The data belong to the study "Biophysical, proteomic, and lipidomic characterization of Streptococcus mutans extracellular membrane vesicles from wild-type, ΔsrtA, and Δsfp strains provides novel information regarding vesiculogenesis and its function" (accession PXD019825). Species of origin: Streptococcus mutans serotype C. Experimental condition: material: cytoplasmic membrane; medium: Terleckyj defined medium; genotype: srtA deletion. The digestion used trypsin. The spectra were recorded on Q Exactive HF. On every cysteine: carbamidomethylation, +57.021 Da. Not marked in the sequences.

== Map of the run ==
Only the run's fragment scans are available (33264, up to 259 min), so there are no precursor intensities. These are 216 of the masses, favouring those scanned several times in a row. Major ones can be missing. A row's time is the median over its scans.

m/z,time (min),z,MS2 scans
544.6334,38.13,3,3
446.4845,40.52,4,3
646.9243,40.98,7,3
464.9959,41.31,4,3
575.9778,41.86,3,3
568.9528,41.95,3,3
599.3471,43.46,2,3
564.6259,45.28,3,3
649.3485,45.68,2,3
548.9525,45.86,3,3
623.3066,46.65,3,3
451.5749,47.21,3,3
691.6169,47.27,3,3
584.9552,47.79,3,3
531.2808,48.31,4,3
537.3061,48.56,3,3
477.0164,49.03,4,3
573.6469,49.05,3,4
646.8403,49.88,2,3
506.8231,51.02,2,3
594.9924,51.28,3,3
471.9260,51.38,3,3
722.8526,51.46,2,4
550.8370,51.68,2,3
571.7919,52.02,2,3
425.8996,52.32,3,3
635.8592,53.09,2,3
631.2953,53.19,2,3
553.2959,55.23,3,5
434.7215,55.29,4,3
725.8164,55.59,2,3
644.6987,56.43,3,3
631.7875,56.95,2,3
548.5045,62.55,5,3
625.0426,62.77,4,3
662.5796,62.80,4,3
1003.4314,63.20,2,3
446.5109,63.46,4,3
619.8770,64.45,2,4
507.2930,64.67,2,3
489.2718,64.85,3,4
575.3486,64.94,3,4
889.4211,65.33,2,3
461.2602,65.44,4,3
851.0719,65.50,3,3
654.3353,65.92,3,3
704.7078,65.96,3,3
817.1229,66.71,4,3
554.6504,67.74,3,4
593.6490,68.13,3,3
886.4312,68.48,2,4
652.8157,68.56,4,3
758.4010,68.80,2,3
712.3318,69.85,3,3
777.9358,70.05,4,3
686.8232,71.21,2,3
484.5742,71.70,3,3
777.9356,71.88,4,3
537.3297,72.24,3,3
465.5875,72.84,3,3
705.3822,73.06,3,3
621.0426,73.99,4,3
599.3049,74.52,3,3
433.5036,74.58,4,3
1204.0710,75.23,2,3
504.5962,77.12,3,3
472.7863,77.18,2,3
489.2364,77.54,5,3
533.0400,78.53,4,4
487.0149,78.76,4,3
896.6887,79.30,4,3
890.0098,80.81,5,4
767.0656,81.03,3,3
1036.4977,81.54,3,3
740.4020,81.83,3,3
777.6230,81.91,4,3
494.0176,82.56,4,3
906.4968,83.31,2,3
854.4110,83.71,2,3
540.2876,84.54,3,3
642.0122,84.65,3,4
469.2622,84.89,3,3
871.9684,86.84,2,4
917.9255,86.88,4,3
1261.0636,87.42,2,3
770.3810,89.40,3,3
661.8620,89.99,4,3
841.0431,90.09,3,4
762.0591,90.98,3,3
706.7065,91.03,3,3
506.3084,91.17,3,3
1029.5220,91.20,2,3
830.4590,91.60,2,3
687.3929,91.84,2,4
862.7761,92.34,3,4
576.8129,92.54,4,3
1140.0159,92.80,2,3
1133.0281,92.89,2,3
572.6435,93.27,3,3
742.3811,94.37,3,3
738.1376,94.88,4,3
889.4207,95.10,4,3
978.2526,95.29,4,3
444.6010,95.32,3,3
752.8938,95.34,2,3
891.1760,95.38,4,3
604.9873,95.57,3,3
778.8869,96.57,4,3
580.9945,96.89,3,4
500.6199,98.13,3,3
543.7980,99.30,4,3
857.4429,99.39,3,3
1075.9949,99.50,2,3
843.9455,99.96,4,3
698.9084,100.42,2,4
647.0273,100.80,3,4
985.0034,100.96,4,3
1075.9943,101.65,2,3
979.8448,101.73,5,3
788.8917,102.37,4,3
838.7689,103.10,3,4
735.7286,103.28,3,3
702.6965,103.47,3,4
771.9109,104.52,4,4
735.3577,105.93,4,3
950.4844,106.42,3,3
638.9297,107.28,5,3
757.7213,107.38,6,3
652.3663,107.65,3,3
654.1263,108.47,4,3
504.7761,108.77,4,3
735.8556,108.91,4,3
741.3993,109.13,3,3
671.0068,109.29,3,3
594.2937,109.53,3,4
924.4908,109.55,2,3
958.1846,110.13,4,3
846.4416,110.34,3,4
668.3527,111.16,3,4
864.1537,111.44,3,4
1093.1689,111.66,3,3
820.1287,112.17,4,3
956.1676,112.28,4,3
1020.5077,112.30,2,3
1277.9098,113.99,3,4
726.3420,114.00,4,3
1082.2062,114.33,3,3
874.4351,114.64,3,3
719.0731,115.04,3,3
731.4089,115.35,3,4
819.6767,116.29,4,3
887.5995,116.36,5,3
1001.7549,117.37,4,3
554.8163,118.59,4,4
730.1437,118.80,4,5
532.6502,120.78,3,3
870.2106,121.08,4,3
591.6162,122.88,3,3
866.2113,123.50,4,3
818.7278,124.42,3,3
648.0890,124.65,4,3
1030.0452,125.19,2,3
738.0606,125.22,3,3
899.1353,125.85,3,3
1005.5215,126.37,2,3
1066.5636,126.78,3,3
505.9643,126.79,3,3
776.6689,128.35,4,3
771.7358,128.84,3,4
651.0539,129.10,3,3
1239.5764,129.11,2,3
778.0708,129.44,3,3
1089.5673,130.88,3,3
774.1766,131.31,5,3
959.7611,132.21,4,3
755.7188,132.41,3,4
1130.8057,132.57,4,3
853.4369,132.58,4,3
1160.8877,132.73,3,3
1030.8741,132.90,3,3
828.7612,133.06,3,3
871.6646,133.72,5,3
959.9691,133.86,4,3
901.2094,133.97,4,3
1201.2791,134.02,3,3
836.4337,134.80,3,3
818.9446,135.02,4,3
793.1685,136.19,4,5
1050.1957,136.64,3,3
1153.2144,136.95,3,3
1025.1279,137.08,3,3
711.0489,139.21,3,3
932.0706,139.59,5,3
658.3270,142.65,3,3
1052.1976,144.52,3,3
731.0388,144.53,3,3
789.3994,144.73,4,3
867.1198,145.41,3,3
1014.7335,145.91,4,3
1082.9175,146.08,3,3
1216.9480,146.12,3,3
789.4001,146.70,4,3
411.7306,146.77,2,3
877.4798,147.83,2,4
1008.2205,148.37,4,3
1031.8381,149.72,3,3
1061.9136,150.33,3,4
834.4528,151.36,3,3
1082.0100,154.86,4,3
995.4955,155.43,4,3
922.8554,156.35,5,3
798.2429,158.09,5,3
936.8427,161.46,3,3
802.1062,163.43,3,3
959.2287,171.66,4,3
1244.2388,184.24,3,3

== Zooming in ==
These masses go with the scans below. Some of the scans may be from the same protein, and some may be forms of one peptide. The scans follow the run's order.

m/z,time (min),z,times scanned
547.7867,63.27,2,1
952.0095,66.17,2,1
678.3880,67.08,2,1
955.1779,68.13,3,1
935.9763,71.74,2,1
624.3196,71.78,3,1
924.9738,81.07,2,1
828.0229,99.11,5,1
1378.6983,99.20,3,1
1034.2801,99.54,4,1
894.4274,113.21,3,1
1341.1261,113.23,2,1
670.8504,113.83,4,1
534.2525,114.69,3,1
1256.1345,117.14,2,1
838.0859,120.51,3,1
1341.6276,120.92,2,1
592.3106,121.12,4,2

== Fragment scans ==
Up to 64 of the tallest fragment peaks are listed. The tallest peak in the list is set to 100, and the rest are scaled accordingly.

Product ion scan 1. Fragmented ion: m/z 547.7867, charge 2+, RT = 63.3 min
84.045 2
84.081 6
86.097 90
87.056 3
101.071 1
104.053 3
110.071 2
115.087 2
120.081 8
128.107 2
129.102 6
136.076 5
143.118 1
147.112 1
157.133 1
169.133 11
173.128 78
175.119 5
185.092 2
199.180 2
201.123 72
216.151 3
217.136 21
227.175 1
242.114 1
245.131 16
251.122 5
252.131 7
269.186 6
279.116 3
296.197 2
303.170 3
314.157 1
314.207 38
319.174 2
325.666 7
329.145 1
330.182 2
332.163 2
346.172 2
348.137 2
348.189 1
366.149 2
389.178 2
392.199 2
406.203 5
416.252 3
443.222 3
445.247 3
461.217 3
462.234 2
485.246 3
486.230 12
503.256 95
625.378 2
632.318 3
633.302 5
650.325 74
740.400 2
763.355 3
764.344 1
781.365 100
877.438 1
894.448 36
Candidate: SLIMFPSGSR
Confidence: confident
Source protein: 1-acyl-sn-glycerol-3-phosphate acyltransferase (IGS65_004875, A0AAX1K0J7)
Assignments:
| m/z | ion |
|---|---|
| 86.097 | imm. L/I |
| 104.053 | imm. M |
| 120.081 | imm. F |
| 173.128 | a2 |
| 175.119 | y1 |
| 185.092 | int(PS) |
| 199.180 | int(LI-CO) |
| 201.123 | b2 |
| 217.136 | int(IM-CO) |
| 227.175 | int(LI) |
| 242.114 | int(PSG) |
| 245.131 | int(IM) |
| 251.122 | int(MF-CO) |
| 252.131 | y5++ |
| 279.116 | int(MF) |
| 296.197 | b3-H2O |
| 314.207 | b3 |
| 319.174 | y3 |
| 325.666 | y6++ |
| 329.145 | int(PSGS) |
| 389.178 | y4-NH3 |
| 392.199 | int(IMF) |
| 406.203 | y4 |
| 445.247 | b4 |
| 485.246 | y5-H2O |
| 486.230 | y5-NH3 |
| 503.256 | y5 |
| 632.318 | y6-H2O |
| 633.302 | y6-NH3 |
| 650.325 | y6 |
| 763.355 | y7-H2O |
| 764.344 | y7-NH3 |
| 781.365 | y7 |
| 894.448 | y8 |

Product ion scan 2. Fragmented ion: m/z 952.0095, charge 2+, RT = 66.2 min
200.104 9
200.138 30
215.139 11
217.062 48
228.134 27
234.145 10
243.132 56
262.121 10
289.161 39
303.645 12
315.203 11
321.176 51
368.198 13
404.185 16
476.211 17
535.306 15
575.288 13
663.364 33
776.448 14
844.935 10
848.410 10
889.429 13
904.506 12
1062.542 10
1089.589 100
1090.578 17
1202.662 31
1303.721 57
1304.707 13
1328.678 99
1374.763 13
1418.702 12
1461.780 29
Candidate: LEAQSATLGQQIQTLSSK
Confidence: confident
Source protein: Glucan-binding protein B (gbpB, D9N521)
Assignments:
| m/z | ion |
|---|---|
| 200.104 | int(AQ) |
| 215.139 | a2 |
| 234.145 | y2 |
| 243.132 | b2 |
| 321.176 | y3 |
| 535.306 | y5 |
| 663.364 | y6 |
| 776.448 | y7 |
| 904.506 | y8 |
| 1089.589 | y10 |
| 1202.662 | y11 |
| 1303.721 | y12 |
| 1374.763 | y13 |
| 1461.780 | y14 |

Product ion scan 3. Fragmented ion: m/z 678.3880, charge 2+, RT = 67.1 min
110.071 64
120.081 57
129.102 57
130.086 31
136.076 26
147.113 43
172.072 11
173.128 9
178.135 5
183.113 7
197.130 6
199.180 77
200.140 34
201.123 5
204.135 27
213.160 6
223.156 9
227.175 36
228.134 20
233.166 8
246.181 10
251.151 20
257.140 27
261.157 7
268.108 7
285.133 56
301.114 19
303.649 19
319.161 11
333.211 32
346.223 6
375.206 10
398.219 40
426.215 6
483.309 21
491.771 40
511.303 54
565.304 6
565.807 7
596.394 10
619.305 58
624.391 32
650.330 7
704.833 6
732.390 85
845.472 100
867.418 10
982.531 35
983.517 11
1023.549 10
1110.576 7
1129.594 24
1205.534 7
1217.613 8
Candidate: LIFHLLGNDSVK
Confidence: confident
Source protein: Threonine synthase (thrC, Q8DWH9)
Assignments:
| m/z | ion |
|---|---|
| 110.071 | imm. H |
| 120.081 | imm. F |
| 129.102 | y1-H2O |
| 130.086 | y1-NH3 |
| 147.113 | y1 |
| 172.072 | int(GN) |
| 199.180 | a2 |
| 223.156 | int(HL-CO) |
| 227.175 | b2 |
| 233.166 | int(IF-CO) |
| 246.181 | y2 |
| 251.151 | int(HL) |
| 257.140 | int(FH-CO) |
| 261.157 | int(IF) |
| 285.133 | int(FH) |
| 333.211 | y3 |
| 398.219 | int(IFH) |
| 483.309 | a4 |
| 491.771 | y9++ |
| 511.303 | b4 |
| 565.304 | y10++ |
| 565.807 | y10++ isotope |
| 596.394 | a5 |
| 619.305 | y6 |
| 624.391 | b5 |
| 732.390 | y7 |
| 845.472 | y8 |
| 982.531 | y9 |
| 1129.594 | y10 |

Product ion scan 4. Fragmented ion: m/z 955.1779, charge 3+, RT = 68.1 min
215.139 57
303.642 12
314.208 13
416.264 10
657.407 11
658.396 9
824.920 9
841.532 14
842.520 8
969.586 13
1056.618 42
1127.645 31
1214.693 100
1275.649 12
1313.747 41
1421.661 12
Candidate: TLVYQSTRDENNKVSASQAILQGLAR picked at isotope +1
Confidence: probable
Source protein: a variant or close relative of Threonine synthase (thrC, Q8DWH9)
Assignments:
| m/z | ion |
|---|---|
| 215.139 | b2 |
| 314.208 | b3 |
| 416.264 | y4 |
| 657.407 | y6 |
| 824.920 | b14++ |
| 841.532 | y8 |
| 969.586 | y9 |
| 1056.618 | y10 |
| 1127.645 | y11 |
| 1214.693 | y12 |
| 1313.747 | y13 |
| 1421.661 | b12 |

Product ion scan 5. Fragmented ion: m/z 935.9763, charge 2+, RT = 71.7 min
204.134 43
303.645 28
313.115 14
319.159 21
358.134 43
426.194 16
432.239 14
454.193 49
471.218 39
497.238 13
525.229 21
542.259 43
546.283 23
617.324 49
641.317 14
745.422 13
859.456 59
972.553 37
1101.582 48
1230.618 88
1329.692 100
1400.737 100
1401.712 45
Candidate: NLADNLLADEQKLEER
Confidence: possible
Source protein: DEAD/DEAH box helicase (IGS65_000125, A0AAX1K2K6), if the peptide is right
Assignments:
| m/z | ion |
|---|---|
| 546.283 | y4 |
| 641.317 | b6 |
| 1230.618 | y10 |

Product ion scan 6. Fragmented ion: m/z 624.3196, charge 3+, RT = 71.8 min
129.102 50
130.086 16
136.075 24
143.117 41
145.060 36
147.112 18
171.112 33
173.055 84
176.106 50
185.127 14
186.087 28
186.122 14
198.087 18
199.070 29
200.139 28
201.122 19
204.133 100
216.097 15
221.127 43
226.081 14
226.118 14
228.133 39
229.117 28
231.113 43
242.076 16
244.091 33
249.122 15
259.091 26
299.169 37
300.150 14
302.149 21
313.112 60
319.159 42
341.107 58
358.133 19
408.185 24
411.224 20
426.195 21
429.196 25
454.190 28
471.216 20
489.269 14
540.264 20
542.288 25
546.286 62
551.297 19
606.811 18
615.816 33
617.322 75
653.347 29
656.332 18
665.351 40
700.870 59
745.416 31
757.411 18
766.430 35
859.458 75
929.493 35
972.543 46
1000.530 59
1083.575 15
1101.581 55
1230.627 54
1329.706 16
Candidate: NLADNLLADEQKLEER
Confidence: probable
Source protein: DEAD/DEAH box helicase (IGS65_000125, A0AAX1K2K6)
Assignments:
| m/z | ion |
|---|---|
| 200.139 | a2 |
| 228.133 | b2 |
| 299.169 | b3 |
| 546.286 | y4 |
| 606.811 | y10-H2O++ |
| 615.816 | y10++ |
| 1230.627 | y10 |

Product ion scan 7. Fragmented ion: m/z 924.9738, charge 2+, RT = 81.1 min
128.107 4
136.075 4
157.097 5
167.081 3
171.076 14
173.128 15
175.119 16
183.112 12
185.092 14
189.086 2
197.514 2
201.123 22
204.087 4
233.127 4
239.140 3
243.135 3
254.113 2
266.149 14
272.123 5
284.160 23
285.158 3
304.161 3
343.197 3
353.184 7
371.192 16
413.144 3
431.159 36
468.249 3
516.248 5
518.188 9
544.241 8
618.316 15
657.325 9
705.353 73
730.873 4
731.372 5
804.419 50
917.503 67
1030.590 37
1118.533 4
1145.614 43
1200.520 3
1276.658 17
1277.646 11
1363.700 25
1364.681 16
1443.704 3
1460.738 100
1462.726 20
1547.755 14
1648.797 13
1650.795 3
Candidate: VTTSPSMDILVSSNLER
Confidence: confident
Source protein: Threonine synthase (thrC, Q8DWH9)
Assignments:
| m/z | ion |
|---|---|
| 157.097 | int(SP-CO) |
| 167.081 | int(SP-H2O) |
| 171.076 | int(TS-H2O) |
| 173.128 | a2 |
| 175.119 | y1 |
| 183.112 | b2-H2O |
| 185.092 | int(SP) |
| 189.086 | int(TS) |
| 201.123 | b2 |
| 243.135 | int(LE) |
| 254.113 | int(SPS-H2O) |
| 272.123 | int(SPS) |
| 284.160 | b3-H2O |
| 304.161 | y2 |
| 371.192 | b4-H2O |
| 431.159 | int(PSMD) |
| 468.249 | b5-H2O |
| 544.241 | int(PSMDI) |
| 618.316 | y5 |
| 657.325 | int(PSMDIL) |
| 705.353 | y6 |
| 730.873 | y13++ |
| 731.372 | y13++ isotope |
| 804.419 | y7 |
| 917.503 | y8 |
| 1030.590 | y9 |
| 1145.614 | y10 |
| 1276.658 | y11 |
| 1363.700 | y12 |
| 1443.704 | y13-NH3 |
| 1460.738 | y13 |
| 1547.755 | y14 |
| 1648.797 | y15 |

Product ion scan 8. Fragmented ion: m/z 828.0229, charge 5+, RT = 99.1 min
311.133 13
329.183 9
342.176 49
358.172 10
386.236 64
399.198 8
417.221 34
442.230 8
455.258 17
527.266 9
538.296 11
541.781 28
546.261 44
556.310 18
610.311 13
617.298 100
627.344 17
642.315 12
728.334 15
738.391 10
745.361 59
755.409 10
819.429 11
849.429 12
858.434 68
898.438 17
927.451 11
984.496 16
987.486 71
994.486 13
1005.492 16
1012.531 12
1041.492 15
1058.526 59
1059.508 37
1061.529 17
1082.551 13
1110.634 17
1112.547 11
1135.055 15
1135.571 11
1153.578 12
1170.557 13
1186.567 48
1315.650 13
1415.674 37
Candidate: INNLTAQQQAAQAQVN(+0.98)TIQGQVSALQTQQAELQAENQR picked at isotope +1
Confidence: unlikely
Alternative assignments: INNLTAQQQAAQAQVNTIQGQVSALQTQQAELQAENQR picked at isotope +2, unlikely; INNLTAQQQAAQAQ(+0.98)VNTIQGQVSALQTQQAELQAENQR picked at isotope +1, unlikely; INNLTAQQQAAQ(+0.98)AQVNTIQGQVSALQTQQAELQAENQR picked at isotope +1, unlikely
Deamidation and a 13C precursor both add about 1 Da.
Source protein: Glucan-binding protein B (gbpB, D9N521), if the peptide is right
Assignments for the leading candidate:
| m/z | ion |
|---|---|
| 329.183 | int(NLT) |
| 342.176 | b3 |
| 358.172 | int(QTQ) |
| 399.198 | int(QQAA) |
| 417.221 | y3 |
| 442.230 | int(QAEL) |
| 455.258 | b4 |
| 538.296 | b5-H2O |
| 546.261 | y4 |
| 556.310 | b5 |
| 610.311 | b6-NH3 |
| 617.298 | y5 |
| 627.344 | b6 |
| 728.334 | y6-NH3 |
| 738.391 | b7-NH3 |
| 745.361 | y6 |
| 755.409 | b7 |
| 858.434 | y7 |
| 987.486 | y8 |
| 994.486 | b9-NH3 |
| 1012.531 | y18-H2O++ |
| 1041.492 | y9-NH3 |
| 1058.526 | y9 |
| 1082.551 | b10 |
| 1135.571 | b11-H2O |
| 1153.578 | b11 |
| 1186.567 | y10 |
| 1415.674 | y12 |

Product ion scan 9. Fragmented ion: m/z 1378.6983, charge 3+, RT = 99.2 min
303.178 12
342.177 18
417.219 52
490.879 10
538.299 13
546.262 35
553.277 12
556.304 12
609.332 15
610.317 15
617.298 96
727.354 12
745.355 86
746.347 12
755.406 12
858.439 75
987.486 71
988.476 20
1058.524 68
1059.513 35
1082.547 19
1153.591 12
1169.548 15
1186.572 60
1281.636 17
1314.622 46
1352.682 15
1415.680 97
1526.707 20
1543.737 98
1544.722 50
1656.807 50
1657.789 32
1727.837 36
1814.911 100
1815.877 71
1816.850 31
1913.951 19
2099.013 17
Candidate: INNLTAQQQAAQAQVNTIQGQVSALQTQQAELQAENQR
Confidence: confident
Source protein: Glucan-binding protein B (gbpB, D9N521)
Assignments:
| m/z | ion |
|---|---|
| 303.178 | y2 |
| 342.177 | b3 |
| 417.219 | y3 |
| 538.299 | b5-H2O |
| 546.262 | y4 |
| 556.304 | b5 |
| 609.332 | b6-H2O |
| 610.317 | b6-NH3 |
| 617.298 | y5 |
| 727.354 | y6-H2O |
| 745.355 | y6 |
| 755.406 | b7 |
| 858.439 | y7 |
| 987.486 | y8 |
| 1058.524 | y9 |
| 1082.547 | b10 |
| 1153.591 | b11 |
| 1169.548 | y10-NH3 |
| 1186.572 | y10 |
| 1281.636 | b12 |
| 1314.622 | y11 |
| 1352.682 | b13 |
| 1415.680 | y12 |
| 1526.707 | y13-NH3 |
| 1543.737 | y13 |
| 1656.807 | y14 |
| 1727.837 | y15 |
| 1814.911 | y16 |
| 1913.951 | y17 |
| 2099.013 | y19 |

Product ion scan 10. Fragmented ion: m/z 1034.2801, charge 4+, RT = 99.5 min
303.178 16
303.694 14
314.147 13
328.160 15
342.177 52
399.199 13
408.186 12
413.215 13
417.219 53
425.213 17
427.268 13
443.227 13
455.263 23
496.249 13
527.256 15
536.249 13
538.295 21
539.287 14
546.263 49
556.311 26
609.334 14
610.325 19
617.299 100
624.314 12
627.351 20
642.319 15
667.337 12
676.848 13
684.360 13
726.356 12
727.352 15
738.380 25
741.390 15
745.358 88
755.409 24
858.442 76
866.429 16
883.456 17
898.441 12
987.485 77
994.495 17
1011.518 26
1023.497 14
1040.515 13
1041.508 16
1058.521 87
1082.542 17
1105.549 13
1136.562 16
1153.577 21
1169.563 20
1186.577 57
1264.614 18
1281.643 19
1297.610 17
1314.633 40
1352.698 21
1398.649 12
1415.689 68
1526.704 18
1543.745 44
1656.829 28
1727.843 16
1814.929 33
Same neutral mass as scan 9, in a different charge state and at about the same time. The peaks in common include scan 9's y8, y9, y10, y11, y12, y13, y14 and y15.
Candidate: INNLTAQQQAAQAQVNTIQGQVSALQTQQAELQAENQR
Confidence: confident
Source protein: Glucan-binding protein B (gbpB, D9N521)
Assignments:
| m/z | ion |
|---|---|
| 303.178 | y2 |
| 314.147 | int(QGQ) |
| 328.160 | int(AQQ) |
| 342.177 | b3 |
| 399.199 | int(QQAA) |
| 413.215 | int(AQVN) |
| 417.219 | y3 |
| 427.268 | a4 |
| 443.227 | int(NNLT) |
| 455.263 | b4 |
| 538.295 | b5-H2O |
| 539.287 | b5-NH3 |
| 546.263 | y4 |
| 556.311 | b5 |
| 609.334 | b6-H2O |
| 610.325 | b6-NH3 |
| 617.299 | y5 |
| 627.351 | b6 |
| 727.352 | y6-H2O |
| 738.380 | b7-NH3 |
| 745.358 | y6 |
| 755.409 | b7 |
| 858.442 | y7 |
| 866.429 | b8-NH3 |
| 883.456 | b8 |
| 987.485 | y8 |
| 994.495 | b9-NH3 |
| 1011.518 | b9 |
| 1040.515 | y9-H2O |
| 1041.508 | y9-NH3 |
| 1058.521 | y9 |
| 1082.542 | b10 |
| 1105.549 | y20-NH3++ |
| 1136.562 | b11-NH3 |
| 1153.577 | b11 |
| 1169.563 | y10-NH3 |
| 1186.577 | y10 |
| 1264.614 | b12-NH3 |
| 1281.643 | b12 |
| 1297.610 | y11-NH3 |
| 1314.633 | y11 |
| 1352.698 | b13 |
| 1398.649 | y12-NH3 |
| 1415.689 | y12 |
| 1526.704 | y13-NH3 |
| 1543.745 | y13 |
| 1656.829 | y14 |
| 1727.843 | y15 |

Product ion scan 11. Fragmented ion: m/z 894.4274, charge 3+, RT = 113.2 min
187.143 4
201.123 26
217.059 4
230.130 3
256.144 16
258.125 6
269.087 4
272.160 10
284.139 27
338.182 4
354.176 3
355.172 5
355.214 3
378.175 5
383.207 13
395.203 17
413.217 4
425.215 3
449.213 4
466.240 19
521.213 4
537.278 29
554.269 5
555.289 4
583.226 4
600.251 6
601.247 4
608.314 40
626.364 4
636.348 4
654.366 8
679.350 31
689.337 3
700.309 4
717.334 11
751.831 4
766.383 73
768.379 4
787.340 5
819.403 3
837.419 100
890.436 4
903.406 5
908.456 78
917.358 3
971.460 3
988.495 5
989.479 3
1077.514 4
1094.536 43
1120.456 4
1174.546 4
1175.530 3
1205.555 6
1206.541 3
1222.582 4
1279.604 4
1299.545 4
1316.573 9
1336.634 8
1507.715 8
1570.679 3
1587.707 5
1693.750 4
Candidate: SLAPWVGNYWGNGGQWAASAAAAGYR
Confidence: confident
Source protein: Glucan-binding protein B (gbpB, D9N521)
Assignments:
| m/z | ion |
|---|---|
| 201.123 | b2 |
| 230.130 | int(WA-CO) |
| 256.144 | int(PW-CO) |
| 258.125 | int(WA) |
| 272.160 | b3 |
| 284.139 | int(PW) |
| 338.182 | y2 |
| 378.175 | y3-NH3 |
| 383.207 | int(PWV) |
| 395.203 | y3 |
| 449.213 | y4-NH3 |
| 466.240 | y4 |
| 521.213 | int(GNYW) |
| 537.278 | y5 |
| 554.269 | int(PWVGN) |
| 555.289 | b5 |
| 608.314 | y6 |
| 636.348 | b6-H2O |
| 679.350 | y7 |
| 717.334 | y15-NH3++ |
| 766.383 | y8 |
| 819.403 | y9-H2O |
| 837.419 | y9 |
| 908.456 | y10 |
| 971.460 | b9-NH3 |
| 988.495 | b9 |
| 1077.514 | y11-NH3 |
| 1094.536 | y11 |
| 1205.555 | y23++ |
| 1222.582 | y12 |
| 1279.604 | y13 |
| 1336.634 | y14 |

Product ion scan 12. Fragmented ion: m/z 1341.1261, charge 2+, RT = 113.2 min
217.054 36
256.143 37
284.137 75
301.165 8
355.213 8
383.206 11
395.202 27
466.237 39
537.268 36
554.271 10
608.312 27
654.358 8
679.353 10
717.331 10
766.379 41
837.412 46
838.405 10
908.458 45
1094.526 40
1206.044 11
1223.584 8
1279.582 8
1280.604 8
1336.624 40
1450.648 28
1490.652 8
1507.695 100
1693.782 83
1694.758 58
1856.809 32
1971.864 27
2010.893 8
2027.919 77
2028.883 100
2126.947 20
The same neutral mass as scan 11, at another charge and at about the same time. Recurring here: that scan's y5, y6, y7, y8, y9, y10, y11 and y14.
Candidate: SLAPWVGNYWGNGGQWAASAAAAGYR
Confidence: probable
Source protein: Glucan-binding protein B (gbpB, D9N521)
Assignments:
| m/z | ion |
|---|---|
| 256.143 | int(PW-CO) |
| 284.137 | int(PW) |
| 383.206 | int(PWV) |
| 395.202 | y3 |
| 466.237 | y4 |
| 537.268 | y5 |
| 554.271 | int(PWVGN) |
| 608.312 | y6 |
| 654.358 | b6 |
| 679.353 | y7 |
| 717.331 | y15-NH3++ |
| 766.379 | y8 |
| 837.412 | y9 |
| 838.405 | y17-H2O++ |
| 908.458 | y10 |
| 1094.526 | y11 |
| 1336.624 | y14 |
| 1450.648 | y15 |
| 1490.652 | y16-NH3 |
| 1507.695 | y16 |
| 1693.782 | y17 |
| 1856.809 | y18 |
| 2010.893 | y20-NH3 |
| 2027.919 | y20 |
| 2126.947 | y21 |

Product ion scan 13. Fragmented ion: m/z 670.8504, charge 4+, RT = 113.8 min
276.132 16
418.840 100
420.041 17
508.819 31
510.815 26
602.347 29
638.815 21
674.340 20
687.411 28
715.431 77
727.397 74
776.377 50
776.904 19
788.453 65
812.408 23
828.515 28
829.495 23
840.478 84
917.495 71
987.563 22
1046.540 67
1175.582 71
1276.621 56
Candidate: ADKAILDLFAAGFATEEETAAEIKR
Confidence: probable
Source protein: Threonine synthase (thrC, Q8DWH9)
Assignments:
| m/z | ion |
|---|---|
| 276.132 | int(AGF) |
| 638.815 | y11++ |
| 674.340 | y12++ |
| 687.411 | y6 |
| 727.397 | b7 |
| 776.377 | y14++ |
| 788.453 | y7 |
| 840.478 | b8 |
| 917.495 | y8 |
| 987.563 | b9 |
| 1046.540 | y9 |
| 1175.582 | y10 |
| 1276.621 | y11 |

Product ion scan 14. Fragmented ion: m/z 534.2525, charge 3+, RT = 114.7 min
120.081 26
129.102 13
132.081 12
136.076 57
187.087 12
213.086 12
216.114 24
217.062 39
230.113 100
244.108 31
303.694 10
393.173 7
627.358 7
Candidate: GWFNPGSVSYIYPN
Confidence: possible
Source protein: Glucan-binding protein B (gbpB, D9N521), if the peptide is right
Assignments:
| m/z | ion |
|---|---|
| 120.081 | imm. F |
| 136.076 | imm. Y |
| 213.086 | y2-NH3 |
| 216.114 | a2 |
| 230.113 | y2 |
| 244.108 | b2 |
| 393.173 | y3 |

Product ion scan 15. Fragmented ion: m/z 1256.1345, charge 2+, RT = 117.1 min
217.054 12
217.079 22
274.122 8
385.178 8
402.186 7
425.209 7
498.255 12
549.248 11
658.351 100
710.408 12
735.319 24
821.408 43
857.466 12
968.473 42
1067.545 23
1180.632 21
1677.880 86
Candidate: AAMAGFADVPGTEIIVFYPNGGVSK
Confidence: probable
Source protein: Threonine synthase (thrC, Q8DWH9)
Assignments:
| m/z | ion |
|---|---|
| 274.122 | b3 |
| 402.186 | b5 |
| 498.255 | int(PGTEI) |
| 549.248 | b6 |
| 658.351 | y7 |
| 735.319 | b8 |
| 821.408 | y8 |
| 968.473 | y9 |
| 1067.545 | y10 |
| 1180.632 | y11 |
| 1677.880 | y16 |

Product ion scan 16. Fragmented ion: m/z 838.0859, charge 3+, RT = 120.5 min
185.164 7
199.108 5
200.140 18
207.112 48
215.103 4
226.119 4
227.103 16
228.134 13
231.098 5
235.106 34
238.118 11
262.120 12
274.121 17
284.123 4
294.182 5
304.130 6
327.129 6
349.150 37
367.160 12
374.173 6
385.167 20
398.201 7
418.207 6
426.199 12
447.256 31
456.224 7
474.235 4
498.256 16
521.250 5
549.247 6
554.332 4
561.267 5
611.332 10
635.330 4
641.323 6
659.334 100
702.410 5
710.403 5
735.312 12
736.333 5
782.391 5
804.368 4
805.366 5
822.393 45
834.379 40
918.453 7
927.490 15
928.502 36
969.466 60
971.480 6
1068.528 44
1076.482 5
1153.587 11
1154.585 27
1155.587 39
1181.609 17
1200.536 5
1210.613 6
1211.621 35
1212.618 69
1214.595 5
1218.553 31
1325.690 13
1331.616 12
Against scan 15, the neutral mass is about 0.98 Da heavier. The peaks in common include scan 15's b3, b6 and b8. Shifted by that mass: that scan's y7 to 659.334, y8 to 822.393, y9 to 969.466, y10 to 1068.528, y11 to 1181.609.
Candidate: AAMAGFADVPGTEIIVFYPN(+0.98)GGVSK
Confidence: probable
Source protein: Threonine synthase (thrC, Q8DWH9)
Assignments:
| m/z | ion |
|---|---|
| 274.121 | b3 |
| 327.129 | int(PN(+0.98)GG) |
| 385.167 | int(PGTE) |
| 426.199 | int(PN(+0.98)GGV) |
| 447.256 | y5 |
| 498.256 | int(PGTEI) |
| 521.250 | a6 |
| 549.247 | b6 |
| 641.323 | y7-H2O |
| 659.334 | y7 |
| 735.312 | b8 |
| 805.366 | y8-NH3 |
| 822.393 | y8 |
| 834.379 | b9 |
| 969.466 | y9 |
| 1068.528 | y10 |
| 1181.609 | y11 |
| 1200.536 | b13-H2O |
| 1218.553 | b13 |
| 1331.616 | b14 |

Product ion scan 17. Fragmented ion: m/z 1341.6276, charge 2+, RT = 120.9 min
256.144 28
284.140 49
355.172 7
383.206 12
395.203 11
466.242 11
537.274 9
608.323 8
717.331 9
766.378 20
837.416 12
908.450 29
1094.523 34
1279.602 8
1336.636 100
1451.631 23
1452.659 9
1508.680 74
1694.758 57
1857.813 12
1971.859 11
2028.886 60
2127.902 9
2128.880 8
Compared with scan 11, this peptide measures about 0.98 Da heavier. The peaks in common include that scan's y4, y5, y8, y9, y10, y11, y13 and y14.
Candidate: SLAPWVGNYWGN(+0.98)GGQWAASAAAAGYR
Confidence: confident
Source protein: Glucan-binding protein B (gbpB, D9N521)
Assignments:
| m/z | ion |
|---|---|
| 256.144 | int(PW-CO) |
| 284.140 | int(PW) |
| 355.172 | int(APW) |
| 383.206 | int(PWV) |
| 395.203 | y3 |
| 466.242 | y4 |
| 537.274 | y5 |
| 717.331 | y15-H2O++ |
| 766.378 | y8 |
| 837.416 | y9 |
| 908.450 | y10 |
| 1094.523 | y11 |
| 1279.602 | y13 |
| 1336.636 | y14 |
| 1508.680 | y16 |
| 1694.758 | y17 |
| 1857.813 | y18 |
| 1971.859 | y19 |
| 2028.886 | y20 |

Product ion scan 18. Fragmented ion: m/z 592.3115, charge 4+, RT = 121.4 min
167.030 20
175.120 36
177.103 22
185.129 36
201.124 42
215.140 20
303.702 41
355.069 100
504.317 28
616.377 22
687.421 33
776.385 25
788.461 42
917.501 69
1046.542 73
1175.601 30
Relative to scan 13, this peptide measures about 314.16 Da lighter. The peaks in common include scan 13's y6, y7, y8, y9, y10 and y14++.
Candidate: AILDLFAAGFATEEETAAEIKR
Confidence: probable
Source protein: Threonine synthase (thrC, Q8DWH9)
Assignments:
| m/z | ion |
|---|---|
| 175.120 | y1 |
| 185.129 | b2 |
| 616.377 | y5 |
| 687.421 | y6 |
| 776.385 | y14++ |
| 788.461 | y7 |
| 917.501 | y8 |
| 1046.542 | y9 |
| 1175.601 | y10 |

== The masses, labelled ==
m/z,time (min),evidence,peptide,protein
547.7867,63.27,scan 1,SLIMFPSGSR,1-acyl-sn-glycerol-3-phosphate acyltransferase (A0AAX1K0J7)
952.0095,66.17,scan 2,LEAQSATLGQQIQTLSSK,gbpB
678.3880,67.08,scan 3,LIFHLLGNDSVK,thrC
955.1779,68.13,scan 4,TLVYQSTRDENNKVSASQAILQGLAR picked at isotope +1,a variant or close relative of thrC
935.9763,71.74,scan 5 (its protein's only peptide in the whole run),NLADNLLADEQKLEER (uncertain),"DEAD/DEAH box helicase (A0AAX1K2K6), if the peptide is right (rests on one peptide)"
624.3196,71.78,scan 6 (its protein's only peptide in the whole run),NLADNLLADEQKLEER,DEAD/DEAH box helicase (A0AAX1K2K6) (rests on one peptide)
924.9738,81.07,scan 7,VTTSPSMDILVSSNLER,thrC
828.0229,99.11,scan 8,INNLTAQQQAAQAQVN(+0.98)TIQGQVSALQTQQAELQAENQR picked at isotope +1 (only a guess),"gbpB, if the peptide is right"
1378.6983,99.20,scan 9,INNLTAQQQAAQAQVNTIQGQVSALQTQQAELQAENQR,gbpB
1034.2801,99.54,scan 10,INNLTAQQQAAQAQVNTIQGQVSALQTQQAELQAENQR,gbpB
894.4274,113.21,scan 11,SLAPWVGNYWGNGGQWAASAAAAGYR,gbpB
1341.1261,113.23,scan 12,SLAPWVGNYWGNGGQWAASAAAAGYR,gbpB
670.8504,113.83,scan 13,ADKAILDLFAAGFATEEETAAEIKR,thrC
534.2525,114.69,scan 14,GWFNPGSVSYIYPN (uncertain),"gbpB, if the peptide is right"
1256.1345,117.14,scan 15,AAMAGFADVPGTEIIVFYPNGGVSK,thrC
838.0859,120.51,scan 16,AAMAGFADVPGTEIIVFYPN(+0.98)GGVSK,thrC
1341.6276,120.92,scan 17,SLAPWVGNYWGN(+0.98)GGQWAASAAAAGYR,gbpB
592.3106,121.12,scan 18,AILDLFAAGFATEEETAAEIKR,thrC

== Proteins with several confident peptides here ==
- Scans 2, 9, 10, 11, 12 and 17: 3 peptides of Glucan-binding protein B (gbpB, D9N521). These scans cover residues 41-96 and 345-370 of its 433 residues. Scans 8 and 14 may belong here too.
- Scans 3, 4, 7, 13, 15, 16 and 18: 6 peptides of Threonine synthase (thrC, Q8DWH9) or of its close relatives.